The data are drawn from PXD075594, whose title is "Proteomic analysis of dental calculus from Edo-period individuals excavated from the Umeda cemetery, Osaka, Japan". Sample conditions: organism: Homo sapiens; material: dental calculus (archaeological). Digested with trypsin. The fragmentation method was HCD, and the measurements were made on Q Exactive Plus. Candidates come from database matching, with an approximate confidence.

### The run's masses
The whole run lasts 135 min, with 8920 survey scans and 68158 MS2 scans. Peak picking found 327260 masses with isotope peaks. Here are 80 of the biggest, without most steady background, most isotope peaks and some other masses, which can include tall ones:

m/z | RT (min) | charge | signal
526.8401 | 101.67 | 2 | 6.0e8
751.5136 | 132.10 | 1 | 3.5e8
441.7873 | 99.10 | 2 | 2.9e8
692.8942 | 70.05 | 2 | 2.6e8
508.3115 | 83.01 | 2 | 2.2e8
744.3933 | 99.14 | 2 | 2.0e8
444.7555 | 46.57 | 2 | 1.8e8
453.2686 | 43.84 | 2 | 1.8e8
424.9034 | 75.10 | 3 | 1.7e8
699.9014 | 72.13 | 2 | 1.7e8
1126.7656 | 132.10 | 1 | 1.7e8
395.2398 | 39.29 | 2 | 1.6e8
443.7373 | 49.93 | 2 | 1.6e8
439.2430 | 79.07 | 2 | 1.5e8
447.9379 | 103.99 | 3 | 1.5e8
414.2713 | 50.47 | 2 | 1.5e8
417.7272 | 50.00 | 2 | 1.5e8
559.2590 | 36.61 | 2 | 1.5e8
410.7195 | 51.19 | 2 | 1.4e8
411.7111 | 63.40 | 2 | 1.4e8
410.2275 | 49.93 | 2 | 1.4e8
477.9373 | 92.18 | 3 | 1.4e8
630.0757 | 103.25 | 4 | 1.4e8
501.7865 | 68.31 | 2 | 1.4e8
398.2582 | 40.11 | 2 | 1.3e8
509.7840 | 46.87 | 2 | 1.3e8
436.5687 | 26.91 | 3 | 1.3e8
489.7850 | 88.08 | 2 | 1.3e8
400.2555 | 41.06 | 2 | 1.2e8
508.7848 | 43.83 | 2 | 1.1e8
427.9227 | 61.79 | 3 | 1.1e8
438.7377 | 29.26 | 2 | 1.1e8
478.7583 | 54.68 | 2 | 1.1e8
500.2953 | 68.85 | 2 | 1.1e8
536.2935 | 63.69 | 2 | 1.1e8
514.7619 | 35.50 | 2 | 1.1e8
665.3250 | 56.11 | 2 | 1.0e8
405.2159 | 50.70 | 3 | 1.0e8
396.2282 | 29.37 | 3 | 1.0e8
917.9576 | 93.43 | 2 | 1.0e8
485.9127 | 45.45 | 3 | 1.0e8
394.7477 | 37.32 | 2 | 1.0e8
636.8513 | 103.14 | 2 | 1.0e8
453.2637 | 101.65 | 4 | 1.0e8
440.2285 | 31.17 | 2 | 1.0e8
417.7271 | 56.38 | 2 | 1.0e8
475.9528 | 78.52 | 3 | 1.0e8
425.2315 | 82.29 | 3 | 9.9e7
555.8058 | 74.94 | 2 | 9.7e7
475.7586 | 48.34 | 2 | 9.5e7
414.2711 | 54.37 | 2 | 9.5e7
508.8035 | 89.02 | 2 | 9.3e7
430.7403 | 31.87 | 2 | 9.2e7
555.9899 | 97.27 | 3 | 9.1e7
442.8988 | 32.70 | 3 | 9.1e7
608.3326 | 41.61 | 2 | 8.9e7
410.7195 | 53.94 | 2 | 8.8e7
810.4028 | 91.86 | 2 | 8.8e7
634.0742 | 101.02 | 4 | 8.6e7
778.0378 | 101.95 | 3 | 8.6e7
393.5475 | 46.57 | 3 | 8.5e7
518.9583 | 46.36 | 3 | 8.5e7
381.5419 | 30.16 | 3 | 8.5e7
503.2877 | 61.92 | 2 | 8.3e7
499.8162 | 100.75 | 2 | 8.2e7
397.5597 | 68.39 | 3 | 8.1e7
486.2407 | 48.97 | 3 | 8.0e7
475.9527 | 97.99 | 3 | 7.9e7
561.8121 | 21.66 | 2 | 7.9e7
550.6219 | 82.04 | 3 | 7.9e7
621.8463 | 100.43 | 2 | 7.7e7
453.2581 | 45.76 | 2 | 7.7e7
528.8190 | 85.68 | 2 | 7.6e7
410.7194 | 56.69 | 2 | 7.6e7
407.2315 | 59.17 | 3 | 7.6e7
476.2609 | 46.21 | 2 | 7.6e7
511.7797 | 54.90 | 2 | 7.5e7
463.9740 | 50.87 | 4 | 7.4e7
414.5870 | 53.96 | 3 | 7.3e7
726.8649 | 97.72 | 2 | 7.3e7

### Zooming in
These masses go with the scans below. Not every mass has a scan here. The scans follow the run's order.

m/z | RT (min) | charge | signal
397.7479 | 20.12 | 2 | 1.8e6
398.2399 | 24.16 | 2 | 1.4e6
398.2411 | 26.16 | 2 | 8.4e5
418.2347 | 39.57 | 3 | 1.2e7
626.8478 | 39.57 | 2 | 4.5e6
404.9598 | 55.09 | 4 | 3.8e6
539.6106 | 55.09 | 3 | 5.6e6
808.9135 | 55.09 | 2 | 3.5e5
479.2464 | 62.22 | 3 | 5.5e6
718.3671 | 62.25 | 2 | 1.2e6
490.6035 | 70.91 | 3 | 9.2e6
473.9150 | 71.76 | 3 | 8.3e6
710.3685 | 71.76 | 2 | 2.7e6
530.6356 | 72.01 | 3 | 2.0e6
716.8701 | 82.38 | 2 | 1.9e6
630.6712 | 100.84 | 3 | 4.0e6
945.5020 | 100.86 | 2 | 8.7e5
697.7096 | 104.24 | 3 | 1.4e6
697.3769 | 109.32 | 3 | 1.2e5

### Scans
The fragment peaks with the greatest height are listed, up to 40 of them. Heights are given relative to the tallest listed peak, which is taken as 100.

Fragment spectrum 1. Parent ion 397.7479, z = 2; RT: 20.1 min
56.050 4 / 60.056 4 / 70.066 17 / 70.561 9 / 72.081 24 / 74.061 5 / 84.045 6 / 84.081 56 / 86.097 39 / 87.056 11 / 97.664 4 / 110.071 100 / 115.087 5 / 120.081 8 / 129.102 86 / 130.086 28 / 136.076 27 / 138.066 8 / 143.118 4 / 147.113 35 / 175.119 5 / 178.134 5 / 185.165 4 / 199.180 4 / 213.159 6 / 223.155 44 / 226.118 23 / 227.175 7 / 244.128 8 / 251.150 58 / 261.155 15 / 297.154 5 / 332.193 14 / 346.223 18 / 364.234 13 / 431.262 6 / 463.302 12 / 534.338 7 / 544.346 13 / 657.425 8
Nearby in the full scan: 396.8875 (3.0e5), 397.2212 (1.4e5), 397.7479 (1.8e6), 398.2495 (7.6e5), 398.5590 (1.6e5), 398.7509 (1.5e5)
Candidate peptides:
#1 HLLVANK - high, 99%
Peak identities:
72.08	V immonium
84.08	K-NH3 immonium
86.10	L/I immonium
87.06	N immonium
110.07	H immonium
129.10	y1-H2O
130.09	y1-NH3
147.11	y1
185.17	int(LV-CO)
199.18	int(LL-CO)
213.16	int(LV)
223.16	a2
227.18	int(LL)
244.13	y2-NH3
251.15	b2
261.16	y2
332.19	y3
346.22	b3-H2O
364.23	b3
431.26	y4
463.30	b4
534.34	b5
544.35	y5
657.43	y6

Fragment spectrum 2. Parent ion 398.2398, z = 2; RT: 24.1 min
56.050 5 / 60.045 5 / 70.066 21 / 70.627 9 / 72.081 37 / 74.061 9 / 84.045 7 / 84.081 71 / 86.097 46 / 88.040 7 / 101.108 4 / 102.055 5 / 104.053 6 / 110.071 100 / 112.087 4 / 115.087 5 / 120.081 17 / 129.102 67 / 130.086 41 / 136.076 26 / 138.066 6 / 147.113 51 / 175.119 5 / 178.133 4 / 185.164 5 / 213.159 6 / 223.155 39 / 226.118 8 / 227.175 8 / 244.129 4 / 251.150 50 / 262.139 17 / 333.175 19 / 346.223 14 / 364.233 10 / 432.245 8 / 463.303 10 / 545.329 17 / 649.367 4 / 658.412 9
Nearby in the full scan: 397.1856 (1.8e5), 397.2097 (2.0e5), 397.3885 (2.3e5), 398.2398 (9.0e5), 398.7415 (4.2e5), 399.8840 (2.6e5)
Relative to scan 1, the neutral mass is about 0.98 Da heavier. Shared peaks include that scan's b2, b3, b4 and y1. Shifted by that mass: that scan's y2 to 262.14, y3 to 333.18, y4 to 432.25, y5 to 545.33, y6 to 658.41.
Candidate peptides:
#1 HLLVAN[Deamidated]K - high, 99%
Peak identities:
72.08	V immonium
84.08	K-NH3 immonium
86.10	L/I immonium
101.11	K immonium
110.07	H immonium
129.10	y1-H2O
130.09	y1-NH3
147.11	y1
185.16	int(LV-CO)
213.16	int(LV)
223.16	a2
227.18	int(LL)
244.13	y2-H2O
251.15	b2
262.14	y2
333.18	y3
346.22	b3-H2O
364.23	b3
432.25	y4
463.30	b4
545.33	y5
649.37	b6
658.41	y6

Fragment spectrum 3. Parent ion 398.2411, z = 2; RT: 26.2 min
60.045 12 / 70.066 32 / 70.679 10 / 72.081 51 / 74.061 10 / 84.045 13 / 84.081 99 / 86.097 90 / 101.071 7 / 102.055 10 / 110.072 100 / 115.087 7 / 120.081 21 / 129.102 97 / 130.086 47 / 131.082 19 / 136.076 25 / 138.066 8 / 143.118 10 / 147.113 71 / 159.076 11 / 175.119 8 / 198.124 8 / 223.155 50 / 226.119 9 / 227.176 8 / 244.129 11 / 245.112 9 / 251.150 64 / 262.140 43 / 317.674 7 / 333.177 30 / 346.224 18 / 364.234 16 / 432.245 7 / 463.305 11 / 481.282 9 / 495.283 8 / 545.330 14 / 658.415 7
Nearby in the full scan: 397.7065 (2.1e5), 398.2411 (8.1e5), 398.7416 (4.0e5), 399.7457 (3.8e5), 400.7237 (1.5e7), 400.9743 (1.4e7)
The same precursor as scan 2, but 2 min later. Recurring here: that scan's b3, b4, y1, y2, y3, y4, y5 and y6.
Candidate peptides:
#1 HLLVAN[Deamidated]K - high, 99%
Peak identities:
72.08	V immonium
84.08	K-NH3 immonium
86.10	L/I immonium
110.07	H immonium
129.10	y1-H2O
130.09	y1-NH3
147.11	y1
223.16	a2
227.18	int(LL)
244.13	y2-H2O
245.11	y2-NH3
251.15	b2
262.14	y2
333.18	y3
346.22	b3-H2O
364.23	b3
432.25	y4
463.31	b4
545.33	y5
658.42	y6

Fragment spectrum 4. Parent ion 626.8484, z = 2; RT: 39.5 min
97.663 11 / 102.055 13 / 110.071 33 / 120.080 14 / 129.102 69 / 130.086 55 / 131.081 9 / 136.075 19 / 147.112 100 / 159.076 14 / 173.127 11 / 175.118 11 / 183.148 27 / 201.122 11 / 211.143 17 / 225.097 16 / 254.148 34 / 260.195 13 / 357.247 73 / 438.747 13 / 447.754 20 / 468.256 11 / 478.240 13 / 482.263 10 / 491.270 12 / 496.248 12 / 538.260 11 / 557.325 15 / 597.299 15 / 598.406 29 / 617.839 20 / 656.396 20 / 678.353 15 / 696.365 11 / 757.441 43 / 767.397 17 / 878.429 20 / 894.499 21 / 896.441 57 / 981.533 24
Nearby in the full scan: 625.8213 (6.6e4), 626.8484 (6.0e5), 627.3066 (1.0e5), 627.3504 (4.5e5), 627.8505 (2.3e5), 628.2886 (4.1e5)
Candidate peptides:
#1 GTLSHTVAEPIK - high, 99%
Peak identities:
102.06	E immonium
110.07	H immonium
129.10	y1-H2O
130.09	y1-NH3
131.08	a2
147.11	y1
159.08	b2
173.13	int(LS-CO)
183.15	int(PI-CO)
201.12	int(LS)
211.14	int(PI)
225.10	int(SH)
254.15	b3-H2O
260.20	y2
357.25	y3
438.75	y8-H2O(2+)
447.75	y8(2+)
468.26	a5
478.24	b5-H2O
482.26	y9-H2O(2+)
491.27	y9(2+)
496.25	b5
557.33	y5
597.30	b6
617.84	p-H2O(2+)
656.40	y6
678.35	b7-H2O
696.37	b7
757.44	y7
767.40	b8
878.43	b9-H2O
894.50	y8
896.44	b9
981.53	y9

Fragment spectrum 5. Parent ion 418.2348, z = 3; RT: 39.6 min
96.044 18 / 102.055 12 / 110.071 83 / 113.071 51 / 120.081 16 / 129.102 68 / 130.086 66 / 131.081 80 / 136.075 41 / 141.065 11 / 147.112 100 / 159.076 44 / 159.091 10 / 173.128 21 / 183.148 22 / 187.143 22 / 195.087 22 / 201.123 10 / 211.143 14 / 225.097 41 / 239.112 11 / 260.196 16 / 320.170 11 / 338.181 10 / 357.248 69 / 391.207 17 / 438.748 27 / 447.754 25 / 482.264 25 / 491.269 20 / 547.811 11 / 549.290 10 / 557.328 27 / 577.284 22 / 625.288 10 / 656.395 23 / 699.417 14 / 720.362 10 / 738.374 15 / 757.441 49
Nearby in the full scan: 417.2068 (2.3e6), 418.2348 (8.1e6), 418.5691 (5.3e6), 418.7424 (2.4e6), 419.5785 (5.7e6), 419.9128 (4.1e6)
The same neutral mass as scan 4, in a different charge state and at about the same time. Shared peaks include scan 4's y1, y2, y3, y5, y6, y7, y8(2+) and y9(2+).
Candidate peptides:
#1 GTLSHTVAEPIK - high, 99%
Peak identities:
102.06	E immonium
110.07	H immonium
129.10	y1-H2O
130.09	y1-NH3
131.08	a2
141.07	b2-H2O
147.11	y1
159.08	b2
173.13	int(LS-CO)
183.15	int(PI-CO)
201.12	int(LS)
211.14	int(PI)
225.10	int(SH)
239.11	int(HT)
260.20	y2
320.17	int(LSH-H2O)
338.18	int(LSH)
357.25	y3
438.75	y8-H2O(2+)
447.75	y8(2+)
482.26	y9-H2O(2+)
491.27	y9(2+)
547.81	y10(2+)
557.33	y5
656.40	y6
757.44	y7

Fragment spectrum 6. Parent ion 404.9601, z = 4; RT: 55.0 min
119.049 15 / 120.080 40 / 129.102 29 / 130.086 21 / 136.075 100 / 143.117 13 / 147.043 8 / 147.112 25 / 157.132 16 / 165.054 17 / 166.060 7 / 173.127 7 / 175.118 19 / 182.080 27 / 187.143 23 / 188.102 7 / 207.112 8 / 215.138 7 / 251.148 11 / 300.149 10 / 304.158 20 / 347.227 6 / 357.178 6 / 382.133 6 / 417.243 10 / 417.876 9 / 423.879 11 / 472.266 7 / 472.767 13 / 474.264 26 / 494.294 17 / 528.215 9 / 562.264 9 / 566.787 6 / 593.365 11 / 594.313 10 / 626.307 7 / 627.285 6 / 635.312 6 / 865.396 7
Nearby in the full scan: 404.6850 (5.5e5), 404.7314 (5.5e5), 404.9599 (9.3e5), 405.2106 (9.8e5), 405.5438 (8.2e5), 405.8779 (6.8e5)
Candidate peptides:
#1 YAIHTQEGWRLDK - fairly high, 90%
Peak identities:
129.10	y1-H2O
130.09	y1-NH3
136.08	Y immonium
147.11	y1
207.11	a2
423.88	y10(3+)
566.79	y9(2+)
626.31	y10-H2O(2+)
635.31	y10(2+)

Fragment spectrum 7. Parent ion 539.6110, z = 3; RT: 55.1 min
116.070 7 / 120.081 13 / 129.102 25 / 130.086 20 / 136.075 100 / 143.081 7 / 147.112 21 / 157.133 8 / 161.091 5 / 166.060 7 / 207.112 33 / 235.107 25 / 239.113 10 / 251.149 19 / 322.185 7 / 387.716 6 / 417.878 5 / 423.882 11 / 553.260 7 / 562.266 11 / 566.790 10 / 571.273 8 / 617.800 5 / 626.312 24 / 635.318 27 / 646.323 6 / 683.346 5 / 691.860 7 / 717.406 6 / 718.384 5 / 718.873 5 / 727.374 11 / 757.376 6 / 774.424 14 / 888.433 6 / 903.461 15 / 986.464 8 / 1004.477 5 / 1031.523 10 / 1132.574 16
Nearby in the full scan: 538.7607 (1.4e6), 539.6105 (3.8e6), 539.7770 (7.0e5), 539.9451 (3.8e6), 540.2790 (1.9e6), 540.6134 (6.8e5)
The same neutral mass as scan 6, at another charge and at about the same time. Recurring here: that scan's y1, y9(2+), y10(2+) and y10(3+).
Candidate peptides:
#1 YAIHTQEGWRLDK - high, 99%
Peak identities:
129.10	y1-H2O
130.09	y1-NH3
136.08	Y immonium
147.11	y1
207.11	a2
235.11	b2
239.11	int(HT)
251.15	int(IH)
322.19	int(AIH)
387.72	y6(2+)
423.88	y10(3+)
566.79	y9(2+)
626.31	y10-H2O(2+)
635.32	y10(2+)
683.35	y11-NH3(2+)
691.86	y11(2+)
717.41	y5
727.37	y12(2+)
774.42	y6
903.46	y7
1031.52	y8
1132.57	y9

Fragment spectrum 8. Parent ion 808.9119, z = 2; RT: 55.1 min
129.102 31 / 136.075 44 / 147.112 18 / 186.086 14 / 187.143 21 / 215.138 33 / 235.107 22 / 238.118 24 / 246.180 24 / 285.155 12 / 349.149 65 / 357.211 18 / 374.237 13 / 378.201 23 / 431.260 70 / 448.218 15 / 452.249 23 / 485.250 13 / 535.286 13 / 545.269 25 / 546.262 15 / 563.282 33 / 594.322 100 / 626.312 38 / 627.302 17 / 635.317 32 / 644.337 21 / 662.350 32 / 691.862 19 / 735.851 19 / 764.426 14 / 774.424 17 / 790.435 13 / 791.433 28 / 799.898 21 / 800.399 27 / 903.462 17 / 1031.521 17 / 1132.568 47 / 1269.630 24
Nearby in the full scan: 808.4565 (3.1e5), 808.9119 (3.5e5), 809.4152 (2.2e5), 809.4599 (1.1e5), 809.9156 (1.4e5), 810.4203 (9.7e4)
Same neutral mass as scan 7, in a different charge state and at about the same time. Shared peaks include that scan's b2, y1, y6, y7, y8, y9, y10(2+) and y11(2+).
Candidate peptides:
#1 YAIHTQEGWRLDK - high, 99%
Peak identities:
129.10	y1-H2O
136.08	Y immonium
147.11	y1
235.11	b2
357.21	y3-H2O
485.25	b4
626.31	y10-H2O(2+)
635.32	y10(2+)
691.86	y11(2+)
735.85	b12(2+)
774.42	y6
799.90	p-H2O(2+)
800.40	p-NH3(2+)
903.46	y7
1031.52	y8
1132.57	y9
1269.63	y10

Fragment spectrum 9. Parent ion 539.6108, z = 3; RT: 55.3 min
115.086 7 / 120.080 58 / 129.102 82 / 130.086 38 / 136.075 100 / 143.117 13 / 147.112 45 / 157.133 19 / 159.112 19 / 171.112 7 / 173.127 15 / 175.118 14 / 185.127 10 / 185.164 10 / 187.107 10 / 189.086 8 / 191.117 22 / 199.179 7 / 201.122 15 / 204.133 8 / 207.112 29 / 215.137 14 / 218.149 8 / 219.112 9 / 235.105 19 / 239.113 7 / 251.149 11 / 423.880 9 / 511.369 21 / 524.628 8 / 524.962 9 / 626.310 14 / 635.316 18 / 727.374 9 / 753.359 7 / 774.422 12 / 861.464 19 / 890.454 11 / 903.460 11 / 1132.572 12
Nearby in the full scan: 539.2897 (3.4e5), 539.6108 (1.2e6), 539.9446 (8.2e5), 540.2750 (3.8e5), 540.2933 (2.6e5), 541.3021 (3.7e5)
Same precursor as scan 7 and at about the same time. Recurring here: scan 7's b2, y1, y6, y7, y9, y10(2+), y10(3+) and y12(2+).
Candidate peptides:
#1 YAIHTQEGWRLDK - high, 99%
Peak identities:
129.10	y1-H2O
130.09	y1-NH3
136.08	Y immonium
147.11	y1
157.13	int(AI-CO)
185.13	int(AI)
207.11	a2
235.11	b2
239.11	int(HT)
251.15	int(IH)
423.88	y10(3+)
626.31	y10-H2O(2+)
635.32	y10(2+)
727.37	y12(2+)
774.42	y6
903.46	y7
1132.57	y9

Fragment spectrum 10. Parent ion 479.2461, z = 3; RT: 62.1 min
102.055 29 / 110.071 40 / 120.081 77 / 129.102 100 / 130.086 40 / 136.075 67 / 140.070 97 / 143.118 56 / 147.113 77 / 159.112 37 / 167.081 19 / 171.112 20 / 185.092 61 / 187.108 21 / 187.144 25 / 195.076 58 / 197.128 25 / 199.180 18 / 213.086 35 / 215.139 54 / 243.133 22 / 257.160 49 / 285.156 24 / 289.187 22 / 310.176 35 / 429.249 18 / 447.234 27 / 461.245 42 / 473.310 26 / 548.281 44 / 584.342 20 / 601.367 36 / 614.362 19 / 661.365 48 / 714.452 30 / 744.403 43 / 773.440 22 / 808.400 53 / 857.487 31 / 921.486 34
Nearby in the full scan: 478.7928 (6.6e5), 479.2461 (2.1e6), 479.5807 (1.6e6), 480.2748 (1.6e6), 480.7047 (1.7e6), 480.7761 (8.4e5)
Candidate peptides:
#1 ETGGGIIM[Oxidation]ITHYK - high, 99%
Peak identities:
102.06	a1
110.07	H immonium
129.10	y1-H2O
130.09	y1-NH3
136.08	Y immonium
147.11	y1
213.09	b2-H2O
285.16	int(GGGI)
310.18	y2
429.25	y7-CH4SO(2+)
447.23	y3
461.25	y7(2+)
548.28	y4
661.37	y5
744.40	y6-CH4SO
808.40	y6
857.49	y7-CH4SO
921.49	y7

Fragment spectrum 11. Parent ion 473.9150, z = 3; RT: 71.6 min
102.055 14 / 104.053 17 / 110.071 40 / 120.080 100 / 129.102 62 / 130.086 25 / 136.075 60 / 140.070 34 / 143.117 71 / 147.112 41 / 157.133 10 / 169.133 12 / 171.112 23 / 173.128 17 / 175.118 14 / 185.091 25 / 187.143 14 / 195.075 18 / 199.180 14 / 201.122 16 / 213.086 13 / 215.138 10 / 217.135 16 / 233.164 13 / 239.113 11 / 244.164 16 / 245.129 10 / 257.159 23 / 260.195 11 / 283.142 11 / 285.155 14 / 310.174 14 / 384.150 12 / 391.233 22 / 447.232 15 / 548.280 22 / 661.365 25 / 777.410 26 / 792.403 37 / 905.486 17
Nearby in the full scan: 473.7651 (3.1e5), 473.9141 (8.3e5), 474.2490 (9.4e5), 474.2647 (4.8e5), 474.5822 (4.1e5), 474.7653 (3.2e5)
Against scan 10, the neutral mass is about 15.99 Da lighter. The peaks in common include scan 10's y1, y2, y3, y4 and y5. Shifted by that mass: that scan's y6 to 792.40, y7 to 905.49.
Candidate peptides:
#1 ETGGGIIMITHYK - high, 99%
Peak identities:
102.06	a1
104.05	M immonium
110.07	H immonium
129.10	y1-H2O
130.09	y1-NH3
136.08	Y immonium
147.11	y1
213.09	b2-H2O
285.16	int(GGGI)
310.17	y2
384.15	b5-H2O
447.23	y3
548.28	y4
661.37	y5
792.40	y6
905.49	y7

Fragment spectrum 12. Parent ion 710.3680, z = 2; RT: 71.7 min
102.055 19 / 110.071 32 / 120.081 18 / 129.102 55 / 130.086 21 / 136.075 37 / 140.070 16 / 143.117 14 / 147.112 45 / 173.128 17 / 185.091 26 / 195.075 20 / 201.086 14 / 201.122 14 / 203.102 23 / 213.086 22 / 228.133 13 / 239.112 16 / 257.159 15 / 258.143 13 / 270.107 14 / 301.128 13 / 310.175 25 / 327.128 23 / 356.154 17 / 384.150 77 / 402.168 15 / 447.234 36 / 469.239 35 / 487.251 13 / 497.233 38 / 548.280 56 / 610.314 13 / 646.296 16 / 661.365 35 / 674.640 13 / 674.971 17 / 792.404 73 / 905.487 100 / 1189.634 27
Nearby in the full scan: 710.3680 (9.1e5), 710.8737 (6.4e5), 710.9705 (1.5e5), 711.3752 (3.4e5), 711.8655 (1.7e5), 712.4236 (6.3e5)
Same neutral mass as scan 11, at another charge and at about the same time. Shared peaks include scan 11's y1, y2, y3, y4, y5, y6 and y7.
Candidate peptides:
#1 ETGGGIIMITHYK - high, 99%
Peak identities:
102.06	a1
110.07	H immonium
129.10	y1-H2O
130.09	y1-NH3
136.08	Y immonium
147.11	y1
203.10	a2
213.09	b2-H2O
228.13	int(GGI)
239.11	int(TH)
270.11	b3-H2O
301.13	int(HY)
310.18	y2
327.13	b4-H2O
384.15	b5-H2O
447.23	y3
497.23	b6-H2O
548.28	y4
610.31	b7-H2O
661.37	y5
792.40	y6
905.49	y7
1189.63	y11

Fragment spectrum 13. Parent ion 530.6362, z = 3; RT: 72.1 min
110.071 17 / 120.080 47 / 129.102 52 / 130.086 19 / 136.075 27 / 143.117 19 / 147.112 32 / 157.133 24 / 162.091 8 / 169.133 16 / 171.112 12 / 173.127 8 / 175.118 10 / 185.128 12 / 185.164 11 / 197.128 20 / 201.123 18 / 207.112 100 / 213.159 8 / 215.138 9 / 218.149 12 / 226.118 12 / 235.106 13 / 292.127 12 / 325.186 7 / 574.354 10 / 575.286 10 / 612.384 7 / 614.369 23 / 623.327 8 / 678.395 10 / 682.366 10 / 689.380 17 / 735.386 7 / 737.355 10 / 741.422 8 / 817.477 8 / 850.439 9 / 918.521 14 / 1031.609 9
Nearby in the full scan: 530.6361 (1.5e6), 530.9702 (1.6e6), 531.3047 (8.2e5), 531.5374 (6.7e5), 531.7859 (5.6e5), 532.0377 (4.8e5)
Candidate peptides:
#1 RHEIAQLELLNPR as its M+1 isotope - medium, 75%
Peak identities:
110.07	H immonium
175.12	y1
612.38	y5
735.39	b6
741.42	y6

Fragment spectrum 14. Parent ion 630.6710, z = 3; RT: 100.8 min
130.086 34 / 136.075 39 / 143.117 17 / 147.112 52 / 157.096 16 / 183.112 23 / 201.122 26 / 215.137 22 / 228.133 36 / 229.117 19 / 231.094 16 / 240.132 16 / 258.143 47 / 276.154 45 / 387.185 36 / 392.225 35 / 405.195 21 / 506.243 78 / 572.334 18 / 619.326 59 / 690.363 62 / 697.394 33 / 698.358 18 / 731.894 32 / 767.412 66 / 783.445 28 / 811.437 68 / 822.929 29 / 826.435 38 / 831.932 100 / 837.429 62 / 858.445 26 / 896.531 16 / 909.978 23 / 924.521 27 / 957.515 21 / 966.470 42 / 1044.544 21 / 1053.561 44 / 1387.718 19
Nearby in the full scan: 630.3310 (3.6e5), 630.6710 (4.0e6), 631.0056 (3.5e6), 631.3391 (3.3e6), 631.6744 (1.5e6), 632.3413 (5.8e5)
Candidate peptides:
#1 AGVEAGRGLIEFALTEEK - high, 99%
Peak identities:
130.09	y1-NH3
147.11	y1
157.10	int(GV)
201.12	int(VE-CO)
215.14	int(LT)
228.13	b3
229.12	int(VE)
231.09	int(TE)
258.14	y2-H2O
276.15	y2
387.19	y3-H2O
405.20	y3
506.24	y4
619.33	y5
690.36	y6
698.36	b8
731.89	y13(2+)
767.41	y14(2+)
783.45	a9
811.44	b9
822.93	y15-H2O(2+)
831.93	y15(2+)
837.43	y7
896.53	a10
909.98	y17(2+)
924.52	b10
966.47	y8
1053.56	b11

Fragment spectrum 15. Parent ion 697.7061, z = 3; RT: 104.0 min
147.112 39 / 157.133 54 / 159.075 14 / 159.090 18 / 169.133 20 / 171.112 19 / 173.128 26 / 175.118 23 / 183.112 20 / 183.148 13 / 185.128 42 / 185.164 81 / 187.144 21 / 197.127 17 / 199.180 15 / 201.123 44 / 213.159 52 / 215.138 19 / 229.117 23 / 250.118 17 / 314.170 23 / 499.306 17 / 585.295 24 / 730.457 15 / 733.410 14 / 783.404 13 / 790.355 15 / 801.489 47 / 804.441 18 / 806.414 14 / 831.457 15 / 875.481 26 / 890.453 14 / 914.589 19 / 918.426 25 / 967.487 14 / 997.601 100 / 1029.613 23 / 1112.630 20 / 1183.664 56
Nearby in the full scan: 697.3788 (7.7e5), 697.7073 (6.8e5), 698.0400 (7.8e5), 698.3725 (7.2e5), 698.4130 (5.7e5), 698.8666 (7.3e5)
Candidate peptides:
#1 AIEVLYDADADLSLIQGRK as its M+1 isotope - medium, 70%
Peak identities:
147.11	y1
157.13	a2
185.13	b2
314.17	b3
801.49	y7
914.59	y8
1029.61	y9

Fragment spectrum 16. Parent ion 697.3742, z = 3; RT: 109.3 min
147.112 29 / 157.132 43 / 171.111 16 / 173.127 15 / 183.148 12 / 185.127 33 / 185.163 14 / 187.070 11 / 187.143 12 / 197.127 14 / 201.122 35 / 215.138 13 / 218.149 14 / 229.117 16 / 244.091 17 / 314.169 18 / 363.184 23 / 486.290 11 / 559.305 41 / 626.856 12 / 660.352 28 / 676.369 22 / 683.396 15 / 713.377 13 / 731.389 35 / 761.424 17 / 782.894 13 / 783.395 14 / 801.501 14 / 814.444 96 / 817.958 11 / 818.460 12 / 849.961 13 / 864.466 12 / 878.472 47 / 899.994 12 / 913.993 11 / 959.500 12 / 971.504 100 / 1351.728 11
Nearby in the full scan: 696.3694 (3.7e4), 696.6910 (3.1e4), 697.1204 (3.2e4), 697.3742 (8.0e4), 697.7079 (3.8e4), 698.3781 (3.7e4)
Candidate peptides:
#1 AIEVLYDADADLSLIQGRK - fairly high, 90%
Peak identities:
147.11	y1
157.13	a2
185.13	b2
314.17	b3
782.89	y14(2+)
783.40	y14(2+) M+1

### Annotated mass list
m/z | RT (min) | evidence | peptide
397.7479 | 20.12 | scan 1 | HLLVANK
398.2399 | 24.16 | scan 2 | HLLVAN[Deamidated]K
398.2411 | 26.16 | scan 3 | HLLVAN[Deamidated]K
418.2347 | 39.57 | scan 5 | GTLSHTVAEPIK
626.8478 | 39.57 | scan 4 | GTLSHTVAEPIK
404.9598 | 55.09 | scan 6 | YAIHTQEGWRLDK
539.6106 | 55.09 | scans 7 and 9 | YAIHTQEGWRLDK
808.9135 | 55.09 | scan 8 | YAIHTQEGWRLDK
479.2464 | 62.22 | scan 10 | ETGGGIIM[Oxidation]ITHYK
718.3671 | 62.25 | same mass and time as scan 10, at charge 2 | ETGGGIIM[Oxidation]ITHYK
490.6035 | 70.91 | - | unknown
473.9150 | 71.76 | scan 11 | ETGGGIIMITHYK
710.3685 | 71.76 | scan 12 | ETGGGIIMITHYK
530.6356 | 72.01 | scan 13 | RHEIAQLELLNPR as its M+1 isotope (uncertain)
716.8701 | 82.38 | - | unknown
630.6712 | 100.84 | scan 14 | AGVEAGRGLIEFALTEEK
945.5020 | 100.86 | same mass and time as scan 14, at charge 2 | AGVEAGRGLIEFALTEEK
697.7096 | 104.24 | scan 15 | AIEVLYDADADLSLIQGRK as its M+1 isotope (uncertain)
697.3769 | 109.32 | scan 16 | AIEVLYDADADLSLIQGRK